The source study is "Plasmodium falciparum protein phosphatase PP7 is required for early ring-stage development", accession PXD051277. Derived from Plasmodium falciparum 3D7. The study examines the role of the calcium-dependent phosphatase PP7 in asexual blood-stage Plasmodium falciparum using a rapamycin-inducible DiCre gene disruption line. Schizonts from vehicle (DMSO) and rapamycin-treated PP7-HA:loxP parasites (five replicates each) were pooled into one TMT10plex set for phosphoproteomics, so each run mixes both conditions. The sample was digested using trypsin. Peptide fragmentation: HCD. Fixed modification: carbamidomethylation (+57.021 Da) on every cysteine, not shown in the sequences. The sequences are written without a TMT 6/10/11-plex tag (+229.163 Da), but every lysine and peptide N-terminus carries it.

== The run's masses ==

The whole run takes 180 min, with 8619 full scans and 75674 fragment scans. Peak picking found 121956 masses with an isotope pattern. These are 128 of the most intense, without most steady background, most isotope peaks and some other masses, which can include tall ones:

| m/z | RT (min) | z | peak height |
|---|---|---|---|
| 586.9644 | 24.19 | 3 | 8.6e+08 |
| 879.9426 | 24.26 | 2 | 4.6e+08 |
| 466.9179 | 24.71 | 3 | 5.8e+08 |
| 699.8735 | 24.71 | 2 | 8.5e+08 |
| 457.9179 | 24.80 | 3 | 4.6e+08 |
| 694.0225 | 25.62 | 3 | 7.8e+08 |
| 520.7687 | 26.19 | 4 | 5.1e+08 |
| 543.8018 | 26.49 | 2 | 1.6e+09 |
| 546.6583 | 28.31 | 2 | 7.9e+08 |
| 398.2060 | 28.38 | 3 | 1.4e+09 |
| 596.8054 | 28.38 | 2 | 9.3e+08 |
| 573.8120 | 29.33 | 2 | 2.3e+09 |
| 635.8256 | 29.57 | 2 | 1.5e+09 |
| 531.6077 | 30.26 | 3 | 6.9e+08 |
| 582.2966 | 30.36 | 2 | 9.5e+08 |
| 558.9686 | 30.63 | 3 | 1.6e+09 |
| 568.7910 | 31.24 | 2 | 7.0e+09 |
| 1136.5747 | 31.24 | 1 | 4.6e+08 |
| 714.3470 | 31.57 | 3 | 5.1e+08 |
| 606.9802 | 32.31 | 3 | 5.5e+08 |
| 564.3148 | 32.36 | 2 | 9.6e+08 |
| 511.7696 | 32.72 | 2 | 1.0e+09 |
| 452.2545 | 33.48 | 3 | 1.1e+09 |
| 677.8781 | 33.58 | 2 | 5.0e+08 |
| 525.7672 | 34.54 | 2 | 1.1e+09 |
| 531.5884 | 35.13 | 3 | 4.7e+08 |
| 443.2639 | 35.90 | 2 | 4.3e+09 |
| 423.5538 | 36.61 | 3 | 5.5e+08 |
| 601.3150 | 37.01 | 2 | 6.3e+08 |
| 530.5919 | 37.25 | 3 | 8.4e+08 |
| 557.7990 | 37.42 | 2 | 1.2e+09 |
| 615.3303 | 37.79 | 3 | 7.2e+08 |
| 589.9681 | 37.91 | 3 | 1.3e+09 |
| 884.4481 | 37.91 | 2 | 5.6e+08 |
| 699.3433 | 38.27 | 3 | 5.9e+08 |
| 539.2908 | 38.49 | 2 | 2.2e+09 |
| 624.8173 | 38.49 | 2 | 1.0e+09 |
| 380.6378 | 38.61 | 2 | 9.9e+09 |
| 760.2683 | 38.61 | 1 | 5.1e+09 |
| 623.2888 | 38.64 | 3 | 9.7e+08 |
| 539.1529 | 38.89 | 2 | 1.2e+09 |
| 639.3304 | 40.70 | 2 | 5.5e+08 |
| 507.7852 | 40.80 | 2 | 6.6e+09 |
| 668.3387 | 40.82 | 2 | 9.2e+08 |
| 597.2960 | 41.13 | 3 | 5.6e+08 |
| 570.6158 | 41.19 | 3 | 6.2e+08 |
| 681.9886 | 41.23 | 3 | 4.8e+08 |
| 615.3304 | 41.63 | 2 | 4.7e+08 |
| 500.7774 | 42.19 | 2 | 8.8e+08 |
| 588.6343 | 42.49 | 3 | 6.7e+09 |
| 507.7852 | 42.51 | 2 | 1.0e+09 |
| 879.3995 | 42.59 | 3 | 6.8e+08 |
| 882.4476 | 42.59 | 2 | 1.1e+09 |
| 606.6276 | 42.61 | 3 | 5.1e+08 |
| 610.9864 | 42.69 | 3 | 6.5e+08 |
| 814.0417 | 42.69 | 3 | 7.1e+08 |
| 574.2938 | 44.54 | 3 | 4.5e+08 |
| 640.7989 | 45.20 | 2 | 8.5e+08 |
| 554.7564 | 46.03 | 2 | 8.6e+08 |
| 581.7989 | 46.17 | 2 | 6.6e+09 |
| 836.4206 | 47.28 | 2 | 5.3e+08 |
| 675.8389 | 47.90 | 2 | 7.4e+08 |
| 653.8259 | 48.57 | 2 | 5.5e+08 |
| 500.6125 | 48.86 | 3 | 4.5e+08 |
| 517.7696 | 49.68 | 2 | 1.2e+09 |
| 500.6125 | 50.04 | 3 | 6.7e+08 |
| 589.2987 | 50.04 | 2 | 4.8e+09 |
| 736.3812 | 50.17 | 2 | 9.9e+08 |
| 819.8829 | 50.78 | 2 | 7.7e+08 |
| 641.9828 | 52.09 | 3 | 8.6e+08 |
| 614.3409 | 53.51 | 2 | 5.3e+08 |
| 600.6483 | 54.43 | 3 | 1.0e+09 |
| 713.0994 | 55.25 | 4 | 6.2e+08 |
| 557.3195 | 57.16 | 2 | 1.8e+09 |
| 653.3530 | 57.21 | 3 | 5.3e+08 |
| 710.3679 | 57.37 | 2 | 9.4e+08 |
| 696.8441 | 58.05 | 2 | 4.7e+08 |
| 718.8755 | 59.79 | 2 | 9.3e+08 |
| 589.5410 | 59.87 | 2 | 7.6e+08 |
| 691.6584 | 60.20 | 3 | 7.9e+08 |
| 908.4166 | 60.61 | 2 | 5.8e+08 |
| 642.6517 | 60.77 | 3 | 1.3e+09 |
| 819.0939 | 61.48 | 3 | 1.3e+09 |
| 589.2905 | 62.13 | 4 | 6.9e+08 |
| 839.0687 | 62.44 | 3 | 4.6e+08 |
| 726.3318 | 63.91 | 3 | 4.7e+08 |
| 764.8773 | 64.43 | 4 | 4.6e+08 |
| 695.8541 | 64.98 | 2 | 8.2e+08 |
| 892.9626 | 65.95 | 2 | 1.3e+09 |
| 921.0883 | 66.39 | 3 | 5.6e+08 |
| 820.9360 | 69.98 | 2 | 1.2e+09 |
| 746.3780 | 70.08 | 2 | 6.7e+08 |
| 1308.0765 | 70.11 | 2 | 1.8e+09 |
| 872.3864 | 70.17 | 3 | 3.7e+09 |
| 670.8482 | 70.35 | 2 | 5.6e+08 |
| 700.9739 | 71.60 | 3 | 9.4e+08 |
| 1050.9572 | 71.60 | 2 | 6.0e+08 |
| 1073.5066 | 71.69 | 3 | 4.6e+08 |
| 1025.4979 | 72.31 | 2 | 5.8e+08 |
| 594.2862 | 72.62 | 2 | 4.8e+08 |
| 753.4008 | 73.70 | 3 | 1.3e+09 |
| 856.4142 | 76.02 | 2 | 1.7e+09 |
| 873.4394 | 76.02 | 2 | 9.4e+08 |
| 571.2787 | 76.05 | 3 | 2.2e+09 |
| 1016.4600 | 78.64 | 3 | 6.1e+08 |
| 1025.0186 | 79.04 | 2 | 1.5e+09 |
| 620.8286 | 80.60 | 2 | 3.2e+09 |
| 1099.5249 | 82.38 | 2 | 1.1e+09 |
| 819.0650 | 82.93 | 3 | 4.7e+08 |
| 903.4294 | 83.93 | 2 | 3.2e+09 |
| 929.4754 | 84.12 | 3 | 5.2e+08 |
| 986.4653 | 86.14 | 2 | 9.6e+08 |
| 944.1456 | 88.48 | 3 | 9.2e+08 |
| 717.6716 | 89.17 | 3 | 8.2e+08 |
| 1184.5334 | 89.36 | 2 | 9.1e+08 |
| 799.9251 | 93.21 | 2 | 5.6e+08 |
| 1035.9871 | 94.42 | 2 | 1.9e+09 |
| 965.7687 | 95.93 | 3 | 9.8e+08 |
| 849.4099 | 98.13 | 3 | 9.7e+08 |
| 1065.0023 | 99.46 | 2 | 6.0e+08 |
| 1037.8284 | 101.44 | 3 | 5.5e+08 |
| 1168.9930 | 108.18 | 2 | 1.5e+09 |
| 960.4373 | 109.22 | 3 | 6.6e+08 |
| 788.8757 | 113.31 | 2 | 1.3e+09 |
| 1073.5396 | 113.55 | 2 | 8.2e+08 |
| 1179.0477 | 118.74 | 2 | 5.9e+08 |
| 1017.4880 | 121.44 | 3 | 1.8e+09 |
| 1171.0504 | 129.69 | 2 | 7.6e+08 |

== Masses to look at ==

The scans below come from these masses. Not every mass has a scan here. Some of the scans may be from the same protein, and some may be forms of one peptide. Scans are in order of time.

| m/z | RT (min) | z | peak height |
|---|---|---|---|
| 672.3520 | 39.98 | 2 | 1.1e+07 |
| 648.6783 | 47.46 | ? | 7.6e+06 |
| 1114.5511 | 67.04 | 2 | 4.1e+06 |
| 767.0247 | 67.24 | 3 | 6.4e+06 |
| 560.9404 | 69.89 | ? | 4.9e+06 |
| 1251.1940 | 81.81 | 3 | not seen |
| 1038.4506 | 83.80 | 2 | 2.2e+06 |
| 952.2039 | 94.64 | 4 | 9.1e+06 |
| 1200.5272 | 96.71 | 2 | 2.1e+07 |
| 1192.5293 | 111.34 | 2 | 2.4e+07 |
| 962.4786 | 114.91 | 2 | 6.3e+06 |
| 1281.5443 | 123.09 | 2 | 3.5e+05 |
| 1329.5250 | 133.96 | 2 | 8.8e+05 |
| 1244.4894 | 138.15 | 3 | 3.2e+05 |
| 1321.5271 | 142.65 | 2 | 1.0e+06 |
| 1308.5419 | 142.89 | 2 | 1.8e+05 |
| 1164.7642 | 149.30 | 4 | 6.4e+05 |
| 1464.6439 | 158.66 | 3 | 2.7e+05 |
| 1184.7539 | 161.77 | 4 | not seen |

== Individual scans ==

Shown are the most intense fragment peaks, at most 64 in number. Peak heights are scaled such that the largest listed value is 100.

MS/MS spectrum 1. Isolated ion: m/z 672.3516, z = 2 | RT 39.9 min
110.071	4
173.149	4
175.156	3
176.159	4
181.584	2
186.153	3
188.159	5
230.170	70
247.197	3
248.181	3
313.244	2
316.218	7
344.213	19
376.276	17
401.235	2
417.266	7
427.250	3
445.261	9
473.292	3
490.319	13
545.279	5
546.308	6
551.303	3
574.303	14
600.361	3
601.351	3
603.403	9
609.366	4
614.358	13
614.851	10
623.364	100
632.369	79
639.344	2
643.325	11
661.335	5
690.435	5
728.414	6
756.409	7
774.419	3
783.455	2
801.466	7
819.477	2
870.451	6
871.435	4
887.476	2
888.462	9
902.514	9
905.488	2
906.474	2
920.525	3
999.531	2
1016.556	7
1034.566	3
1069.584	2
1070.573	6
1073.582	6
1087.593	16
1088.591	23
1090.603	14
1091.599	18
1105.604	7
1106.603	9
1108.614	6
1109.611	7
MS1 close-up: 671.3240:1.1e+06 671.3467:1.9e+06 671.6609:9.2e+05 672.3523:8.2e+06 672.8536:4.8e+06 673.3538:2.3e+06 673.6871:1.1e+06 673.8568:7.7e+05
Matched peaks: 376.276: y1 +K, 490.319: y2 +N, 603.403: y3 +L, 344.213: b1 +N, 445.261: b2 +T, 574.303: b3 +E, 473.292: y2-NH3, 801.466: y5-H3PO4, 401.235: y5-H3PO4^2, 902.514: y6-H3PO4, 427.250: b2-H2O, 643.325: b4-H3PO4, 756.409: b5-H3PO4, 870.451: b6-H3PO4, 316.218: a1, 417.266: a2, 546.308: a3, 623.364: prec-H3PO4^2, 230.170: whole tag
Top hit: NTES[Phospho]LNK - 0.95
Protein: MORN repeat protein, putative (PF3D7_0511300, Q8I3Z3)

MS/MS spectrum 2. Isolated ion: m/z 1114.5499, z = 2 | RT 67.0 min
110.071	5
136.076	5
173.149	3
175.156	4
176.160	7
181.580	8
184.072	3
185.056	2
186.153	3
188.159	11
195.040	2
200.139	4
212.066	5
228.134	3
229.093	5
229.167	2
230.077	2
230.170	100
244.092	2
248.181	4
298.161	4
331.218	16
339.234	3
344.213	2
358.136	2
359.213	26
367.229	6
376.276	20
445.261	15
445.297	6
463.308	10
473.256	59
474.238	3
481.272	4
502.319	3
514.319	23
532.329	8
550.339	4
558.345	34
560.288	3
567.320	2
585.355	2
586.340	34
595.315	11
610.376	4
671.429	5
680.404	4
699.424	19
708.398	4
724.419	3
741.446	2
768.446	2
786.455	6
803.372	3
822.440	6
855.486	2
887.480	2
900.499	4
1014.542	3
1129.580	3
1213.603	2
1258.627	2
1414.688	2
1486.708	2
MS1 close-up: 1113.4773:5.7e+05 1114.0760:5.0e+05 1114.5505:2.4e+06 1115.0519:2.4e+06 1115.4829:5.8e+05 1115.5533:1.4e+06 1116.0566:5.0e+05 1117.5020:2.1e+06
Matched peaks: 376.276: y1 +K, 463.308: y2 +S, 359.213: b1 +E, 473.256: b2 +N, 586.340: b3 +I, 699.424: b4 +I, 786.455: b5 +S, 900.499: b6 +N, 1014.542: b7 +N, 445.297: y2-H2O, 532.329: y3-H3PO4, 768.446: b5-H2O, 331.218: a1, 445.261: a2, 558.345: a3, 671.429: a4, 200.139: int. NI-CO, 228.134: int. NI, 229.093: int. NN, 244.092: int. NE, 358.136: int. NNE, 230.170: whole tag
Top hit: ENIISNNNENNIS[Phospho]SK - 0.85; alternatively ENIISNNNENNISS[Phospho]K - 0.10
Localization is not certain.
Protein: Uncharacterized protein (PF3D7_0411300, Q9U0H5)

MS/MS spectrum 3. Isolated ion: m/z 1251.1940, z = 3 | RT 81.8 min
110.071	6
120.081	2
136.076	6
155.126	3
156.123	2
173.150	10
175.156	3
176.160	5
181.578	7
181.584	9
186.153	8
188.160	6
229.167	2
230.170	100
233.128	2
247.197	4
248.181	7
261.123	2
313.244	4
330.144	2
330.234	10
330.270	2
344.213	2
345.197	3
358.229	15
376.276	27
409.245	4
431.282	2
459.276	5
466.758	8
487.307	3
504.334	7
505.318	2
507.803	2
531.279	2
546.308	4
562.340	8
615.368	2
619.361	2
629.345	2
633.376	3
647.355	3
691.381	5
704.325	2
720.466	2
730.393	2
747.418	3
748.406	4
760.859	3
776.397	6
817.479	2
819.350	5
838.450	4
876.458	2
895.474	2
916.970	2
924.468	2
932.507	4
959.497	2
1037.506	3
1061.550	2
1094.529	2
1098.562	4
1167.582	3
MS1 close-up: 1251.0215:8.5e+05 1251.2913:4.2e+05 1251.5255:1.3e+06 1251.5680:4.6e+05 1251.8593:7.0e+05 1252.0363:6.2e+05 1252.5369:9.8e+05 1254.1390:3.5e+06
Matched peaks: 376.276: y1 +K, 504.334: y2 +Q, 633.376: y3 +E, 747.418: y4 +N, 876.458: y5 +E, 358.229: b1 +Q, 459.276: b2 +T, 546.308: b3 +S, 647.355: b4 +T, 776.397: b5 +E, 1037.506: b7 +FN, 1094.529: b8 +G, 487.307: y2-NH3, 615.368: y3-H2O, 730.393: y4-NH3, 959.497: y6-H3PO4, 629.345: b4-H2O, 330.234: a1, 431.282: a2, 619.361: a4, 748.406: a5, 120.081: imm. F, 136.076: imm. Y, 230.170: whole tag
Top hit: QTSTEFNGTYKDS[Phospho]DGDS[Phospho]ENT[Phospho]ENEQK - 0.20; alternatively QTSTEFNGTY[Phospho]KDSDGDS[Phospho]ENT[Phospho]ENEQK - 0.20; alternatively QTSTEFNGTY[Phospho]KDS[Phospho]DGDSENT[Phospho]ENEQK - 0.10; alternatively QTSTEFNGT[Phospho]YKDSDGDS[Phospho]ENT[Phospho]ENEQK - 0.10
Localization is not certain.
Protein: MORN repeat protein, putative (PF3D7_0511300, Q8I3Z3), if the peptide is right

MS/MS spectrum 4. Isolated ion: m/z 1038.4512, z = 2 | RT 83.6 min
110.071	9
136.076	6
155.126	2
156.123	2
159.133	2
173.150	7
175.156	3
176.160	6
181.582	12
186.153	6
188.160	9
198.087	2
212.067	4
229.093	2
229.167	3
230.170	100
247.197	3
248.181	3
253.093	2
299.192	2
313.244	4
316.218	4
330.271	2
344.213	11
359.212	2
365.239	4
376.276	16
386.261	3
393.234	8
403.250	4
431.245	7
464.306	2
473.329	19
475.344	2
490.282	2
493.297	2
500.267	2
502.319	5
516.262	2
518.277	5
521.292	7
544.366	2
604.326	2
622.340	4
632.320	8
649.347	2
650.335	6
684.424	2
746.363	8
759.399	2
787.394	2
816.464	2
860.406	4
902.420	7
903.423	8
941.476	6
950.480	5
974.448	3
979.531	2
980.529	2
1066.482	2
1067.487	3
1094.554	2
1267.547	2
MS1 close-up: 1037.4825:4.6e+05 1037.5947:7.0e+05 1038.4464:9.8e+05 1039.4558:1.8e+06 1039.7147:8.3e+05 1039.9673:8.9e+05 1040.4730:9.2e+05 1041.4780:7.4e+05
Matched peaks: 376.276: y1 +K, 393.234: b1 +Y, 521.292: b2 +Q, 650.335: b3 +E, 787.394: b4 +H, 902.420: b5 +D, 502.319: y3-H3PO4, 632.320: b3-H2O, 365.239: a1, 493.297: a2, 622.340: a3, 759.399: a4, 110.071: imm. H, 136.076: imm. Y, 230.170: whole tag
Top hit: YQEHDY[Phospho]MSIGS[Phospho]K - 0.65; alternatively YQEHDYMS[Phospho]IGS[Phospho]K - 0.15; alternatively YQEHDY[Phospho]MS[Phospho]IGSK - 0.15
Localization is not certain.
Protein: Uncharacterized protein (PF3D7_0411300, Q9U0H5)

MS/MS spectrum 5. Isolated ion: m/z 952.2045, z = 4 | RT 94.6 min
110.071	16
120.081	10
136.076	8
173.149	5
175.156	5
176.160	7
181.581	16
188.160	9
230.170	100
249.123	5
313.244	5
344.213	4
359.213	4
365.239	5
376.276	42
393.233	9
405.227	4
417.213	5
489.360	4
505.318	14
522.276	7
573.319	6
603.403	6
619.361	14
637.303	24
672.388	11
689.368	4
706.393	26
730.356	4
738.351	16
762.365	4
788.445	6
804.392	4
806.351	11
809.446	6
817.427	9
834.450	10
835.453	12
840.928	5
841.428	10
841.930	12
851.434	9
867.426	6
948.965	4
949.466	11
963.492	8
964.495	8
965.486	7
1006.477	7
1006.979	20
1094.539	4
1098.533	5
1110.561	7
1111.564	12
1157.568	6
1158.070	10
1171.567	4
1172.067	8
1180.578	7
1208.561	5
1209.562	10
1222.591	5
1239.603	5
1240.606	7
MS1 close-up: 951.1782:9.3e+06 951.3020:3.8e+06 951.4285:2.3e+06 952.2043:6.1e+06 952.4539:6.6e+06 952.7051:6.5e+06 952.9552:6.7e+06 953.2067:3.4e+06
Matched peaks: no ion series assigned
Top hit: unknown

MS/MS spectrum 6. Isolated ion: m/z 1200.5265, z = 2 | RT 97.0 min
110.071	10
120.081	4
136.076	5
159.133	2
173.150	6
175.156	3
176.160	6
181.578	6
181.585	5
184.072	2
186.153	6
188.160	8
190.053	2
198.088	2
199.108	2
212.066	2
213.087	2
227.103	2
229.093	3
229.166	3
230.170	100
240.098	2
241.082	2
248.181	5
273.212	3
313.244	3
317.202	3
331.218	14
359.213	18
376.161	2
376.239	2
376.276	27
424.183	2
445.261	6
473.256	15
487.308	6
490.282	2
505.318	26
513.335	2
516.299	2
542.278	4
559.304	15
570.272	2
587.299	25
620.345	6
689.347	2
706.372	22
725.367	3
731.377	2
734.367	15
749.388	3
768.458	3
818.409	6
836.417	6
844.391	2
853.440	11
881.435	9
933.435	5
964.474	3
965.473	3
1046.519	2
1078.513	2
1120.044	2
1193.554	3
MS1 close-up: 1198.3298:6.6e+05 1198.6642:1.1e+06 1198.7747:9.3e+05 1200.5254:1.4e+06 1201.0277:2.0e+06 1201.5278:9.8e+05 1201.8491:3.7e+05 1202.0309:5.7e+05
Matched peaks: 376.276: y1 +K, 505.318: y2 +E, 620.345: y3 +D, 749.388: y4 +E, 359.213: b1 +E, 473.256: b2 +N, 587.299: b3 +N, 734.367: b4 +F, 881.435: b5 +F, 487.308: y2-H2O, 731.377: y4-H2O, 818.409: y5-H3PO4, 933.435: y6-H3PO4, 1046.519: y7-H3PO4, 570.272: b3-NH3, 964.474: b6-CH4SO, 1078.513: b7-CH4SO, 331.218: a1, 445.261: a2, 559.304: a3, 706.372: a4, 853.440: a5, 229.093: int. NN, 376.161: int. NNF, 120.081: imm. F, 230.170: whole tag, 965.473: b6-CH4SO 13C
Top hit: ENNFFM[Oxidation]NNLDS[Phospho]EDEK - 0.99
Protein: CWC16 domain-containing protein, putative (PF3D7_1015100, Q8IJP4)

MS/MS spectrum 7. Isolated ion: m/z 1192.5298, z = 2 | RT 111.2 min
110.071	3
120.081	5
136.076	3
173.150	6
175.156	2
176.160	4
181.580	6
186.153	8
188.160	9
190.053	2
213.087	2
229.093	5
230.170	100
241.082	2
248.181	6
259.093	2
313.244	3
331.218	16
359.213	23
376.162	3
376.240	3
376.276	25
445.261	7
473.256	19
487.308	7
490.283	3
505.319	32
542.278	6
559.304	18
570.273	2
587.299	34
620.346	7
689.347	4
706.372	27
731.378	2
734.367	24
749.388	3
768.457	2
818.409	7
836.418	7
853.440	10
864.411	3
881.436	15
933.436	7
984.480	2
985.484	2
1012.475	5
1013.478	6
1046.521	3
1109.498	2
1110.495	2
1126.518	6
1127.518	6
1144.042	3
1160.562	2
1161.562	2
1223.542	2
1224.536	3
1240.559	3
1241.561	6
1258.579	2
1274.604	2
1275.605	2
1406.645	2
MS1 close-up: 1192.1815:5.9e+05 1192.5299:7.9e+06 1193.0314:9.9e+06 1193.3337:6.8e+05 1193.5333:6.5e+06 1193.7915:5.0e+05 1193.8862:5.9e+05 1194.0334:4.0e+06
Relative to scan 6, this peptide measures about 15.99 Da lighter. Recurring here: that scan's b2, b3, b4, b5, y1, y2, y3 and y4.
Matched peaks: 376.276: y1 +K, 505.319: y2 +E, 620.346: y3 +D, 749.388: y4 +E, 359.213: b1 +E, 473.256: b2 +N, 587.299: b3 +N, 734.367: b4 +F, 881.436: b5 +F, 1012.475: b6 +M, 1126.518: b7 +N, 1240.559: b8 +N, 487.308: y2-H2O, 731.378: y4-H2O, 818.409: y5-H3PO4, 933.436: y6-H3PO4, 1046.521: y7-H3PO4, 1160.562: y8-H3PO4, 1274.604: y9-H3PO4, 570.273: b3-NH3, 864.411: b5-NH3, 1109.498: b7-NH3, 1223.542: b8-NH3, 331.218: a1, 445.261: a2, 559.304: a3, 706.372: a4, 853.440: a5, 984.480: a6, 229.093: int. NN, 376.162: int. NNF, 120.081: imm. F, 230.170: whole tag, 985.484: a6 13C, 1013.478: b6 13C, 1110.495: b7-NH3 13C, 1127.518: b7 13C, 1161.562: y8-H3PO4 13C, 1275.605: y9-H3PO4 13C
Top hit: ENNFFMNNLDS[Phospho]EDEK - 0.99
Protein: CWC16 domain-containing protein, putative (PF3D7_1015100, Q8IJP4)

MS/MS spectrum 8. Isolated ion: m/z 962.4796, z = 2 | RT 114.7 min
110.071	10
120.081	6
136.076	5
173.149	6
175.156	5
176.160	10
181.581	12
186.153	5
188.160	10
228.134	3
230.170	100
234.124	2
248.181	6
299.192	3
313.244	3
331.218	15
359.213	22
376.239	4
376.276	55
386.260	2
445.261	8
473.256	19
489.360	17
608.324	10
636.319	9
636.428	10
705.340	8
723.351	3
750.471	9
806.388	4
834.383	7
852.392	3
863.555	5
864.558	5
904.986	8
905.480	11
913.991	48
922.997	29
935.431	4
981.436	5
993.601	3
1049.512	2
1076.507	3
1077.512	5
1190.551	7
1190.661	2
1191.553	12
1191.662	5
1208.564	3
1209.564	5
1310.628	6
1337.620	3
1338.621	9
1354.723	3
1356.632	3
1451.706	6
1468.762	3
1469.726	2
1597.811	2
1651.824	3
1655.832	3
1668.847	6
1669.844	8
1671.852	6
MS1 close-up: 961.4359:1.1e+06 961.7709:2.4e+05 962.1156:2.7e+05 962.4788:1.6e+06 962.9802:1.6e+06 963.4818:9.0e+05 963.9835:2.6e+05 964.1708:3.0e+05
Matched peaks: 376.276: y1 +K, 489.360: y2 +I, 636.428: y3 +F, 750.471: y4 +N, 863.555: y5 +L, 1451.706: y9, 359.213: b1 +E, 473.256: b2 +N, 636.319: b3 +Y, 1190.661: y8-H3PO4, 705.340: b4-H3PO4, 834.383: b5-H3PO4, 1076.507: b7-H3PO4, 1190.551: b8-H3PO4, 1337.620: b9-H3PO4, 331.218: a1, 445.261: a2, 608.324: a3, 120.081: imm. F, 136.076: imm. Y, 230.170: whole tag
Top hit: ENYS[Phospho]EELNFIK - 0.99
Protein: MORN repeat protein, putative (PF3D7_0511300, Q8I3Z3)

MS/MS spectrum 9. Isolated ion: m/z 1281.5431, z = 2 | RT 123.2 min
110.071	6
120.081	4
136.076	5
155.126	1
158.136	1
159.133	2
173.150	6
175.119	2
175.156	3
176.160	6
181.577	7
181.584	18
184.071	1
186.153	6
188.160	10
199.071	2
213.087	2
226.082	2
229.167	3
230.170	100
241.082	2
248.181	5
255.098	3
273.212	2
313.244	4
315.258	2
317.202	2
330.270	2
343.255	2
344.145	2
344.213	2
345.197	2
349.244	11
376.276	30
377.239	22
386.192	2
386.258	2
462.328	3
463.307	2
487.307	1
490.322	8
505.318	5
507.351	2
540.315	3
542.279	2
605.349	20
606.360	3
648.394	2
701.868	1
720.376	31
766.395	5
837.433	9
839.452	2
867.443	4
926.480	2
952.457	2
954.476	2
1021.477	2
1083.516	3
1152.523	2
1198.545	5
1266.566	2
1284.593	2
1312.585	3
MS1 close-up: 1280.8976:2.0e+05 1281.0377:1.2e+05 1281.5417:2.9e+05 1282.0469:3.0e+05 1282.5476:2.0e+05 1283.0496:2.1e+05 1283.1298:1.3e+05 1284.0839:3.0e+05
Matched peaks: 376.276: y1 +K, 505.318: y2 +E, 606.360: y3 +T, 766.395: y4 +C, 837.433: y5 +A, 952.457: y6 +D, 377.239: b1 +F, 490.322: b2 +L, 605.349: b3 +D, 720.376: b4 +D, 867.443: b5 +F, 954.476: b6 +S, 1083.516: b7 +E, 1198.545: b8 +D, 1312.585: b9 +N, 487.307: y2-H2O, 1021.477: y7-H3PO4, 1152.523: y8-H3PO4, 1266.566: y9-H3PO4, 349.244: a1, 462.328: a2, 839.452: a5, 926.480: a6, 1284.593: a9, 344.145: int. LDD, 120.081: imm. F, 230.170: whole tag
Top hit: FLDDFSEDNMS[Phospho]DACTEK - 0.99
Protein: Uncharacterized protein (PF3D7_0411300, Q9U0H5)

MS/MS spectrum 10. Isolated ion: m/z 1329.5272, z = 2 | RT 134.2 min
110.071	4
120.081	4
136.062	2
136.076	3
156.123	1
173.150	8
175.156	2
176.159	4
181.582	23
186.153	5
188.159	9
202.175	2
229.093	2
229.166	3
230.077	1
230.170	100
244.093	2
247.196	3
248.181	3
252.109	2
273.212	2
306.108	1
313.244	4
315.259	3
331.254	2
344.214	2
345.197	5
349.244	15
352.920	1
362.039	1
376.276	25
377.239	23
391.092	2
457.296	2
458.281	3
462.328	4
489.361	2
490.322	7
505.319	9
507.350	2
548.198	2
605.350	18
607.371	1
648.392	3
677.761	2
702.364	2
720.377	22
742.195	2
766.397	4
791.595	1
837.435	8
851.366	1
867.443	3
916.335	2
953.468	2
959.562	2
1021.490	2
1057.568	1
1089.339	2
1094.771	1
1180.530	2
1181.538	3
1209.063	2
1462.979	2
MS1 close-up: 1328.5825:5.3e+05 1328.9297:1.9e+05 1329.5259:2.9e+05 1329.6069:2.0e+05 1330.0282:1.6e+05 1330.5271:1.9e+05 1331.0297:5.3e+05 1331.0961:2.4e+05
Against scan 9, this peptide measures about 95.97 Da heavier. Shared peaks include scan 9's b2, b3, b4, b5, y1, y2, y4 and y5.
Matched peaks: 376.276: y1 +K, 505.319: y2 +E, 766.397: y4 +CT, 837.435: y5 +A, 377.239: b1 +F, 490.322: b2 +L, 605.350: b3 +D, 720.377: b4 +D, 867.443: b5 +F, 1021.490: y7-H3PO4, 702.364: b4-H2O, 1180.530: b8-H3PO4, 349.244: a1, 462.328: a2, 120.081: imm. F, 230.170: whole tag
Top hit: FLDDFS[Phospho]EDNM[Oxidation]S[Phospho]DACTEK - 0.99
Protein: Uncharacterized protein (PF3D7_0411300, Q9U0H5)

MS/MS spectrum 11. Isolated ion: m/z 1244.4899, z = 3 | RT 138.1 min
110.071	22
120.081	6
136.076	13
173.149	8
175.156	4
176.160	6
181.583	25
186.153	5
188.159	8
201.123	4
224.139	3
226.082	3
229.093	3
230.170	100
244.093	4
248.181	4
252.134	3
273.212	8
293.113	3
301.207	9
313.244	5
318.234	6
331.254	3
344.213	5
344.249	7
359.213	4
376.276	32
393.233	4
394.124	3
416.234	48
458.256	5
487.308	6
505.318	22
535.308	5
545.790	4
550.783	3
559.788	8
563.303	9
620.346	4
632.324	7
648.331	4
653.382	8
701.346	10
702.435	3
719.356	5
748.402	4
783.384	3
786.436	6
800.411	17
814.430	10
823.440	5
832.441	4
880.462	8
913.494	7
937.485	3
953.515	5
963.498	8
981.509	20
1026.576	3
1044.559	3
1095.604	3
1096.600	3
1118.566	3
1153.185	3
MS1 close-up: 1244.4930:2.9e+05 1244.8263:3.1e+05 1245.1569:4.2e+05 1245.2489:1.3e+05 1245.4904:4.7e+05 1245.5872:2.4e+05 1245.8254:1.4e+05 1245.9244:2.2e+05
Matched peaks: 376.276: y1 +K, 505.318: y2 +E, 620.346: y3 +D, 748.402: y4 +Q, 648.331: y8^2, 301.207: b1 +A, 416.234: b2 +D, 563.303: b3 +F, 487.308: y2-H2O, 632.324: b4-H3PO4, 719.356: b5-H3PO4, 832.441: b6-H3PO4, 273.212: a1, 535.308: a3, 120.081: imm. F, 136.076: imm. Y, 230.170: whole tag
Top hit: ADFS[Phospho]SLCS[Phospho]DNNGY[Phospho]EMFENNYRQDEK - 0.35; alternatively ADFSS[Phospho]LCS[Phospho]DNNGY[Phospho]EMFENNYRQDEK - 0.20; alternatively ADFS[Phospho]SLCS[Phospho]DNNGYEMFENNY[Phospho]RQDEK - 0.10; alternatively ADFSS[Phospho]LCS[Phospho]DNNGYEMFENNY[Phospho]RQDEK - 0.05
Localization is not certain.
Protein: Uncharacterized protein (PF3D7_0411300, Q9U0H5), if the peptide is right

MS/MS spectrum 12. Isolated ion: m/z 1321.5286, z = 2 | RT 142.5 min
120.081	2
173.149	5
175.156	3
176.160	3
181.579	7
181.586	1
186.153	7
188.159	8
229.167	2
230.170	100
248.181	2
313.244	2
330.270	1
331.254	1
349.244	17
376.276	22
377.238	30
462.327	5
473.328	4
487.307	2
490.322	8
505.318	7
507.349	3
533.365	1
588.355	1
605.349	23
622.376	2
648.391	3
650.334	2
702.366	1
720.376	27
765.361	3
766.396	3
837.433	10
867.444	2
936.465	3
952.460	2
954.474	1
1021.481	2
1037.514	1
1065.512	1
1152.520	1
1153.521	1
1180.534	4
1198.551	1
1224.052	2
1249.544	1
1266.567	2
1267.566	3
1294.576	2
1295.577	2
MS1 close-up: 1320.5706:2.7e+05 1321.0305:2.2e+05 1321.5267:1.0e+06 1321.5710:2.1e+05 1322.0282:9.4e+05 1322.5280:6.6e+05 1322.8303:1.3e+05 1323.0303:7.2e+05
Against scan 9, the neutral mass is about 79.97 Da heavier. The peaks in common include that scan's b3, b4, b5, y1, y2, y4, y5 and y6.
Matched peaks: 376.276: y1 +K, 505.318: y2 +E, 766.396: y4 +CT, 837.433: y5 +A, 952.460: y6 +D, 377.238: b1 +F, 490.322: b2 +L, 605.349: b3 +D, 720.376: b4 +D, 867.444: b5 +F, 487.307: y2-H2O, 588.355: y3-H2O, 1021.481: y7-H3PO4, 1152.520: y8-H3PO4, 1266.567: y9-H3PO4, 702.366: b4-H2O, 936.465: b6-H3PO4, 1065.512: b7-H3PO4, 1180.534: b8-H3PO4, 1294.576: b9-H3PO4, 349.244: a1, 462.327: a2, 120.081: imm. F, 230.170: whole tag, 1153.521: y8-H3PO4 13C, 1267.566: y9-H3PO4 13C, 1295.577: b9-H3PO4 13C
Top hit: FLDDFS[Phospho]EDNMS[Phospho]DACTEK - 0.99
Protein: Uncharacterized protein (PF3D7_0411300, Q9U0H5)

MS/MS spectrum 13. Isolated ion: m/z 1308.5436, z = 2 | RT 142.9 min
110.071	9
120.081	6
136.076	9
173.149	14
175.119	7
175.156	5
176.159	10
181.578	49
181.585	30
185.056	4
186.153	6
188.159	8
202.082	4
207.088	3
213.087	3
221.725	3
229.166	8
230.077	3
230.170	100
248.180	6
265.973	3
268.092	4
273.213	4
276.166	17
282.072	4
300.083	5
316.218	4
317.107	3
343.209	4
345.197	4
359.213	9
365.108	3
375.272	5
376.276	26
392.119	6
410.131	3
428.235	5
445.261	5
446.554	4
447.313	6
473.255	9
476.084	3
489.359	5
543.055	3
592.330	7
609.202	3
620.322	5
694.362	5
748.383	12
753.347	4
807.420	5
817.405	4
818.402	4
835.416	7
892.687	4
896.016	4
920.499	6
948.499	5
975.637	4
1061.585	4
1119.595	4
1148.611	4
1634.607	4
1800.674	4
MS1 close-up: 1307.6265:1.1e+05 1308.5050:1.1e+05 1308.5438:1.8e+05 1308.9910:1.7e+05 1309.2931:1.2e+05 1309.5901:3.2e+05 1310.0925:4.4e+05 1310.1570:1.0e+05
Matched peaks: 359.213: b1 +E, 473.255: b2 +N, 620.322: b3 +F, 748.383: b4 +Q, 835.416: b5 +S, 948.499: b6 +L, 1061.585: b7 +L, 1148.611: b8 +S, 230.077: y2-H2O, 317.107: y3-H3PO4, 817.405: b5-H2O, 445.261: a2, 592.330: a3, 807.420: a5, 920.499: a6, 120.081: imm. F, 136.076: imm. Y, 230.170: whole tag, 818.402: b5-H2O 13C
Top hit: ENFQSLLSEYNSDNSNES[Phospho]DN via the M+1 peak - 0.35; alternatively ENFQSLLSEYNSDNS[Phospho]NESDN via the M+1 peak - 0.20; alternatively ENFQSLLSEYNS[Phospho]DNSNESDN via the M+1 peak - 0.20
Localization is not certain.
Protein: CWC16 domain-containing protein, putative (PF3D7_1015100, Q8IJP4), if the peptide is right

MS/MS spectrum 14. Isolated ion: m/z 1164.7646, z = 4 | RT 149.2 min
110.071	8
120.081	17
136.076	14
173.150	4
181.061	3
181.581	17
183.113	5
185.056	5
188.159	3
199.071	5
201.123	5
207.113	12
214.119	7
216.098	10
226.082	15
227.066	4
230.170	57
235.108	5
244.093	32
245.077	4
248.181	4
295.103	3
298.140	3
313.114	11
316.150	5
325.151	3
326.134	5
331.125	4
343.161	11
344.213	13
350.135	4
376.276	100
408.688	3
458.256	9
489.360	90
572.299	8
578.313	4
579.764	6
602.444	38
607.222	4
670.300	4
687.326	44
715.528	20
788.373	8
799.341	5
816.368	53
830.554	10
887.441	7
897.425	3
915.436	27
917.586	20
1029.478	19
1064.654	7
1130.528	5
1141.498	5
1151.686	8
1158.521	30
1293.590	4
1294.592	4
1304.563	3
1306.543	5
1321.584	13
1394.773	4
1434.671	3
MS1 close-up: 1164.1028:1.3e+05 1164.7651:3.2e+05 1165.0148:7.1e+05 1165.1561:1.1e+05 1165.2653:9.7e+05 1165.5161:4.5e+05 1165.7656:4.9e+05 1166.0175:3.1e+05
Matched peaks: 376.276: y1 +K, 489.360: y2 +L, 602.444: y3 +L, 715.528: y4 +L, 830.554: y5 +D, 917.586: y6 +S, 1064.654: y7 +F, 1151.686: y8 +S, 1394.773: y10 +NE, 344.213: b1 +N, 458.256: b2 +N, 572.299: b3 +N, 687.326: b4 +D, 816.368: b5 +E, 915.436: b6 +V, 1029.478: b7 +N, 1158.521: b8 +E, 1321.584: b9 +Y, 1434.671: b10 +I, 670.300: b4-NH3, 799.341: b5-NH3, 897.425: b6-H2O, 1141.498: b8-NH3, 1304.563: b9-NH3, 788.373: a5, 887.441: a6, 1130.528: a8, 1293.590: a9, 207.113: int. SF-CO, 214.119: int. VN, 216.098: int. NE-CO, 226.082: int. NE-H2O, 227.066: int. DE-H2O, 235.108: int. SF, 244.093: int. NE, 245.077: int. DE, 298.140: int. SDL-H2O, 313.114: int. NES-H2O, 316.150: int. SDL, 325.151: int. EVN-H2O, 331.125: int. NES, 343.161: int. EVN, 350.135: int. FSD, 110.071: imm. H, 120.081: imm. F, 136.076: imm. Y, 230.170: whole tag, 1294.592: a9 13C
Top hit: NNNDEVNEYIS[Phospho]EGEGEHS[Phospho]DGNNINEVNESFSDLLLK - 0.98
Protein: CWC16 domain-containing protein, putative (PF3D7_1015100, Q8IJP4)

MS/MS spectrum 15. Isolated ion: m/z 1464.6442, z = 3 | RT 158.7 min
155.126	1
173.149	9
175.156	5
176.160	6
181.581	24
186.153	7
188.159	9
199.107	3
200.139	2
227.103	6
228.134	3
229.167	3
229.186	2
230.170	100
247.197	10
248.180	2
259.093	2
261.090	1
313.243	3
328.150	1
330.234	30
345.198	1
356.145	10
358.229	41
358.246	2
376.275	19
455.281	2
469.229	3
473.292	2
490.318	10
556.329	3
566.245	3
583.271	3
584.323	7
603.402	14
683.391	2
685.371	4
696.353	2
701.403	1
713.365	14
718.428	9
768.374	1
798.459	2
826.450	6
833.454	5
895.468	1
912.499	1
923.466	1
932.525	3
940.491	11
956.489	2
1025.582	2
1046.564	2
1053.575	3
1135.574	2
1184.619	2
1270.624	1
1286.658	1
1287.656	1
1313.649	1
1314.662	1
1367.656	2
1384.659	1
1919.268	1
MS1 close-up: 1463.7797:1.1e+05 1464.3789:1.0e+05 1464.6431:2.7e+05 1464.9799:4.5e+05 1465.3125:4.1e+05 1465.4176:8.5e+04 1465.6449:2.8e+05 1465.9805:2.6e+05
Matched peaks: 376.275: y1 +K, 490.318: y2 +N, 603.402: y3 +L, 718.428: y4 +D, 833.454: y5 +D, 932.525: y6 +V, 1046.564: y7 +N, 358.229: b1 +Q, 455.281: b2 +P, 584.323: b3 +E, 713.365: b4 +E, 826.450: b5 +L, 940.491: b6 +N, 1053.575: b7 +I, 1184.619: b8 +M, 1313.649: b9 +E, 473.292: y2-NH3, 701.403: y4-NH3, 1286.658: y10-H3PO4, 923.466: b6-NH3, 330.234: a1, 556.329: a3, 685.371: a4, 798.459: a5, 912.499: a6, 1025.582: a7, 199.107: int. PE-CO, 200.139: int. LN-CO, 227.103: int. PE, 228.134: int. LN, 259.093: int. EE, 261.090: int. ME, 356.145: int. PEE, 469.229: int. PEEL, 583.271: int. PEELN, 696.353: int. PEELNI, 230.170: whole tag, 1287.656: y10-H3PO4 13C, 1314.662: b9 13C
Top hit: QPEELNIMEGLEKS[Phospho]DDIMS[Phospho]DDS[Phospho]GNNVDDLNK - 0.80
Protein: Uncharacterized protein (PF3D7_0411300, Q9U0H5), if the peptide is right

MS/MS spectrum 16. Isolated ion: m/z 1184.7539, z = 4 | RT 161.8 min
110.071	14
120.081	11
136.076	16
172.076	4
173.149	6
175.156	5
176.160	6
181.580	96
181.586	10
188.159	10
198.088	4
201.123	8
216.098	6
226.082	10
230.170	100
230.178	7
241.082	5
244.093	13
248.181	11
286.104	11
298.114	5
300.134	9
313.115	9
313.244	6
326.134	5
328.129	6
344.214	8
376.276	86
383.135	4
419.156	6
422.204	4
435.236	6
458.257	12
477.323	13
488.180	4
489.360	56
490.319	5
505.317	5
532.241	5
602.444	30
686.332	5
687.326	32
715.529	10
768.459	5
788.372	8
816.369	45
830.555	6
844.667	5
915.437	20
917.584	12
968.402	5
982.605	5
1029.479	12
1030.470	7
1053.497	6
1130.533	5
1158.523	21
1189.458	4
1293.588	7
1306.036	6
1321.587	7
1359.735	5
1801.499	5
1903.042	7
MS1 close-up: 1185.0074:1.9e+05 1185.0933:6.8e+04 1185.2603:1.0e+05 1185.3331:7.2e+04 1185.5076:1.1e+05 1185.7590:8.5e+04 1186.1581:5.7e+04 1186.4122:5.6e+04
Compared with scan 14, the neutral mass is about 79.96 Da heavier. The peaks in common include that scan's b8, b9, y1, y2, y3, y4, y5 and y6.
Matched peaks: 376.276: y1 +K, 489.360: y2 +L, 602.444: y3 +L, 715.529: y4 +L, 830.555: y5 +D, 917.584: y6 +S, 344.214: b1 +N, 458.257: b2 +N, 687.326: b4 +ND, 816.369: b5 +E, 915.437: b6 +V, 1029.479: b7 +N, 1158.523: b8 +E, 1321.587: b9 +Y, 788.372: a5, 1130.533: a8, 1293.588: a9, 216.098: int. NE-CO, 226.082: int. NE-H2O, 244.093: int. NE, 110.071: imm. H, 120.081: imm. F, 136.076: imm. Y, 230.170: whole tag
Top hit: NNNDEVNEYIS[Phospho]EGEGEHS[Phospho]DGNNINEVNES[Phospho]FSDLLLK - 0.50; alternatively NNNDEVNEYISEGEGEHS[Phospho]DGNNINEVNES[Phospho]FS[Phospho]DLLLK - 0.05
Localization is not certain.
Protein: CWC16 domain-containing protein, putative (PF3D7_1015100, Q8IJP4), if the peptide is right

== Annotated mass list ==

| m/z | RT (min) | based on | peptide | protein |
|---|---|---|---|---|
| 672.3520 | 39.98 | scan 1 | NTES[Phospho]LNK | MORN repeat protein, putative (Q8I3Z3) |
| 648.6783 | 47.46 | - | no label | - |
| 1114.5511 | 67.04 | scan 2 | ENIISNNNENNIS[Phospho]SK (site uncertain) | Uncharacterized protein (Q9U0H5) |
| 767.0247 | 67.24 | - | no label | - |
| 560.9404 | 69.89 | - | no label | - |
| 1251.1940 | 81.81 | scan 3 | QTSTEFNGTYKDS[Phospho]DGDS[Phospho]ENT[Phospho]ENEQK (only a guess) | MORN repeat protein, putative (Q8I3Z3), if the peptide is right |
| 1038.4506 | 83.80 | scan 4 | YQEHDY[Phospho]MSIGS[Phospho]K (site uncertain) | Uncharacterized protein (Q9U0H5) |
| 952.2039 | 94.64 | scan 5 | no label | - |
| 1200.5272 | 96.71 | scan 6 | ENNFFM[Oxidation]NNLDS[Phospho]EDEK | CWC16 domain-containing protein, putative (Q8IJP4) |
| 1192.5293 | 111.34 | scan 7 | ENNFFMNNLDS[Phospho]EDEK | CWC16 domain-containing protein, putative (Q8IJP4) |
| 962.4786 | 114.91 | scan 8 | ENYS[Phospho]EELNFIK | MORN repeat protein, putative (Q8I3Z3) |
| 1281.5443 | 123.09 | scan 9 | FLDDFSEDNMS[Phospho]DACTEK | Uncharacterized protein (Q9U0H5) |
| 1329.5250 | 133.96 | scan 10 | FLDDFS[Phospho]EDNM[Oxidation]S[Phospho]DACTEK | Uncharacterized protein (Q9U0H5) |
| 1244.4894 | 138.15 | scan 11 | ADFS[Phospho]SLCS[Phospho]DNNGY[Phospho]EMFENNYRQDEK (only a guess) | Uncharacterized protein (Q9U0H5), if the peptide is right |
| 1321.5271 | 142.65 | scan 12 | FLDDFS[Phospho]EDNMS[Phospho]DACTEK | Uncharacterized protein (Q9U0H5) |
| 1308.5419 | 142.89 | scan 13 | ENFQSLLSEYNSDNSNES[Phospho]DN via the M+1 peak (only a guess) | CWC16 domain-containing protein, putative (Q8IJP4), if the peptide is right |
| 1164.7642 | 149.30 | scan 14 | NNNDEVNEYIS[Phospho]EGEGEHS[Phospho]DGNNINEVNESFSDLLLK | CWC16 domain-containing protein, putative (Q8IJP4) |
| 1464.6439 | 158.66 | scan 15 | QPEELNIMEGLEKS[Phospho]DDIMS[Phospho]DDS[Phospho]GNNVDDLNK (uncertain) | Uncharacterized protein (Q9U0H5), if the peptide is right |
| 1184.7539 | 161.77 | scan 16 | NNNDEVNEYIS[Phospho]EGEGEHS[Phospho]DGNNINEVNES[Phospho]FSDLLLK (uncertain) | CWC16 domain-containing protein, putative (Q8IJP4), if the peptide is right |

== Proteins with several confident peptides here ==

- Scans 1 and 8: 2 peptides of MORN repeat protein, putative (PF3D7_0511300, Q8I3Z3). These scans cover residues 61-67 and 702-712 of its 1417 residues. Scan 3 may belong here too.
- Scans 2, 4, 9, 10 and 12: 3 peptides of Uncharacterized protein (PF3D7_0411300, Q9U0H5). These scans cover residues 208-219, 364-380 and 520-534 of its 722 residues. Scans 11 and 15 may belong here too.
- Scans 6, 7 and 14: 2 peptides of CWC16 domain-containing protein, putative (PF3D7_1015100, Q8IJP4). These scans cover residues 201-215 and 267-302 of its 396 residues. Scans 13 and 16 may belong here too.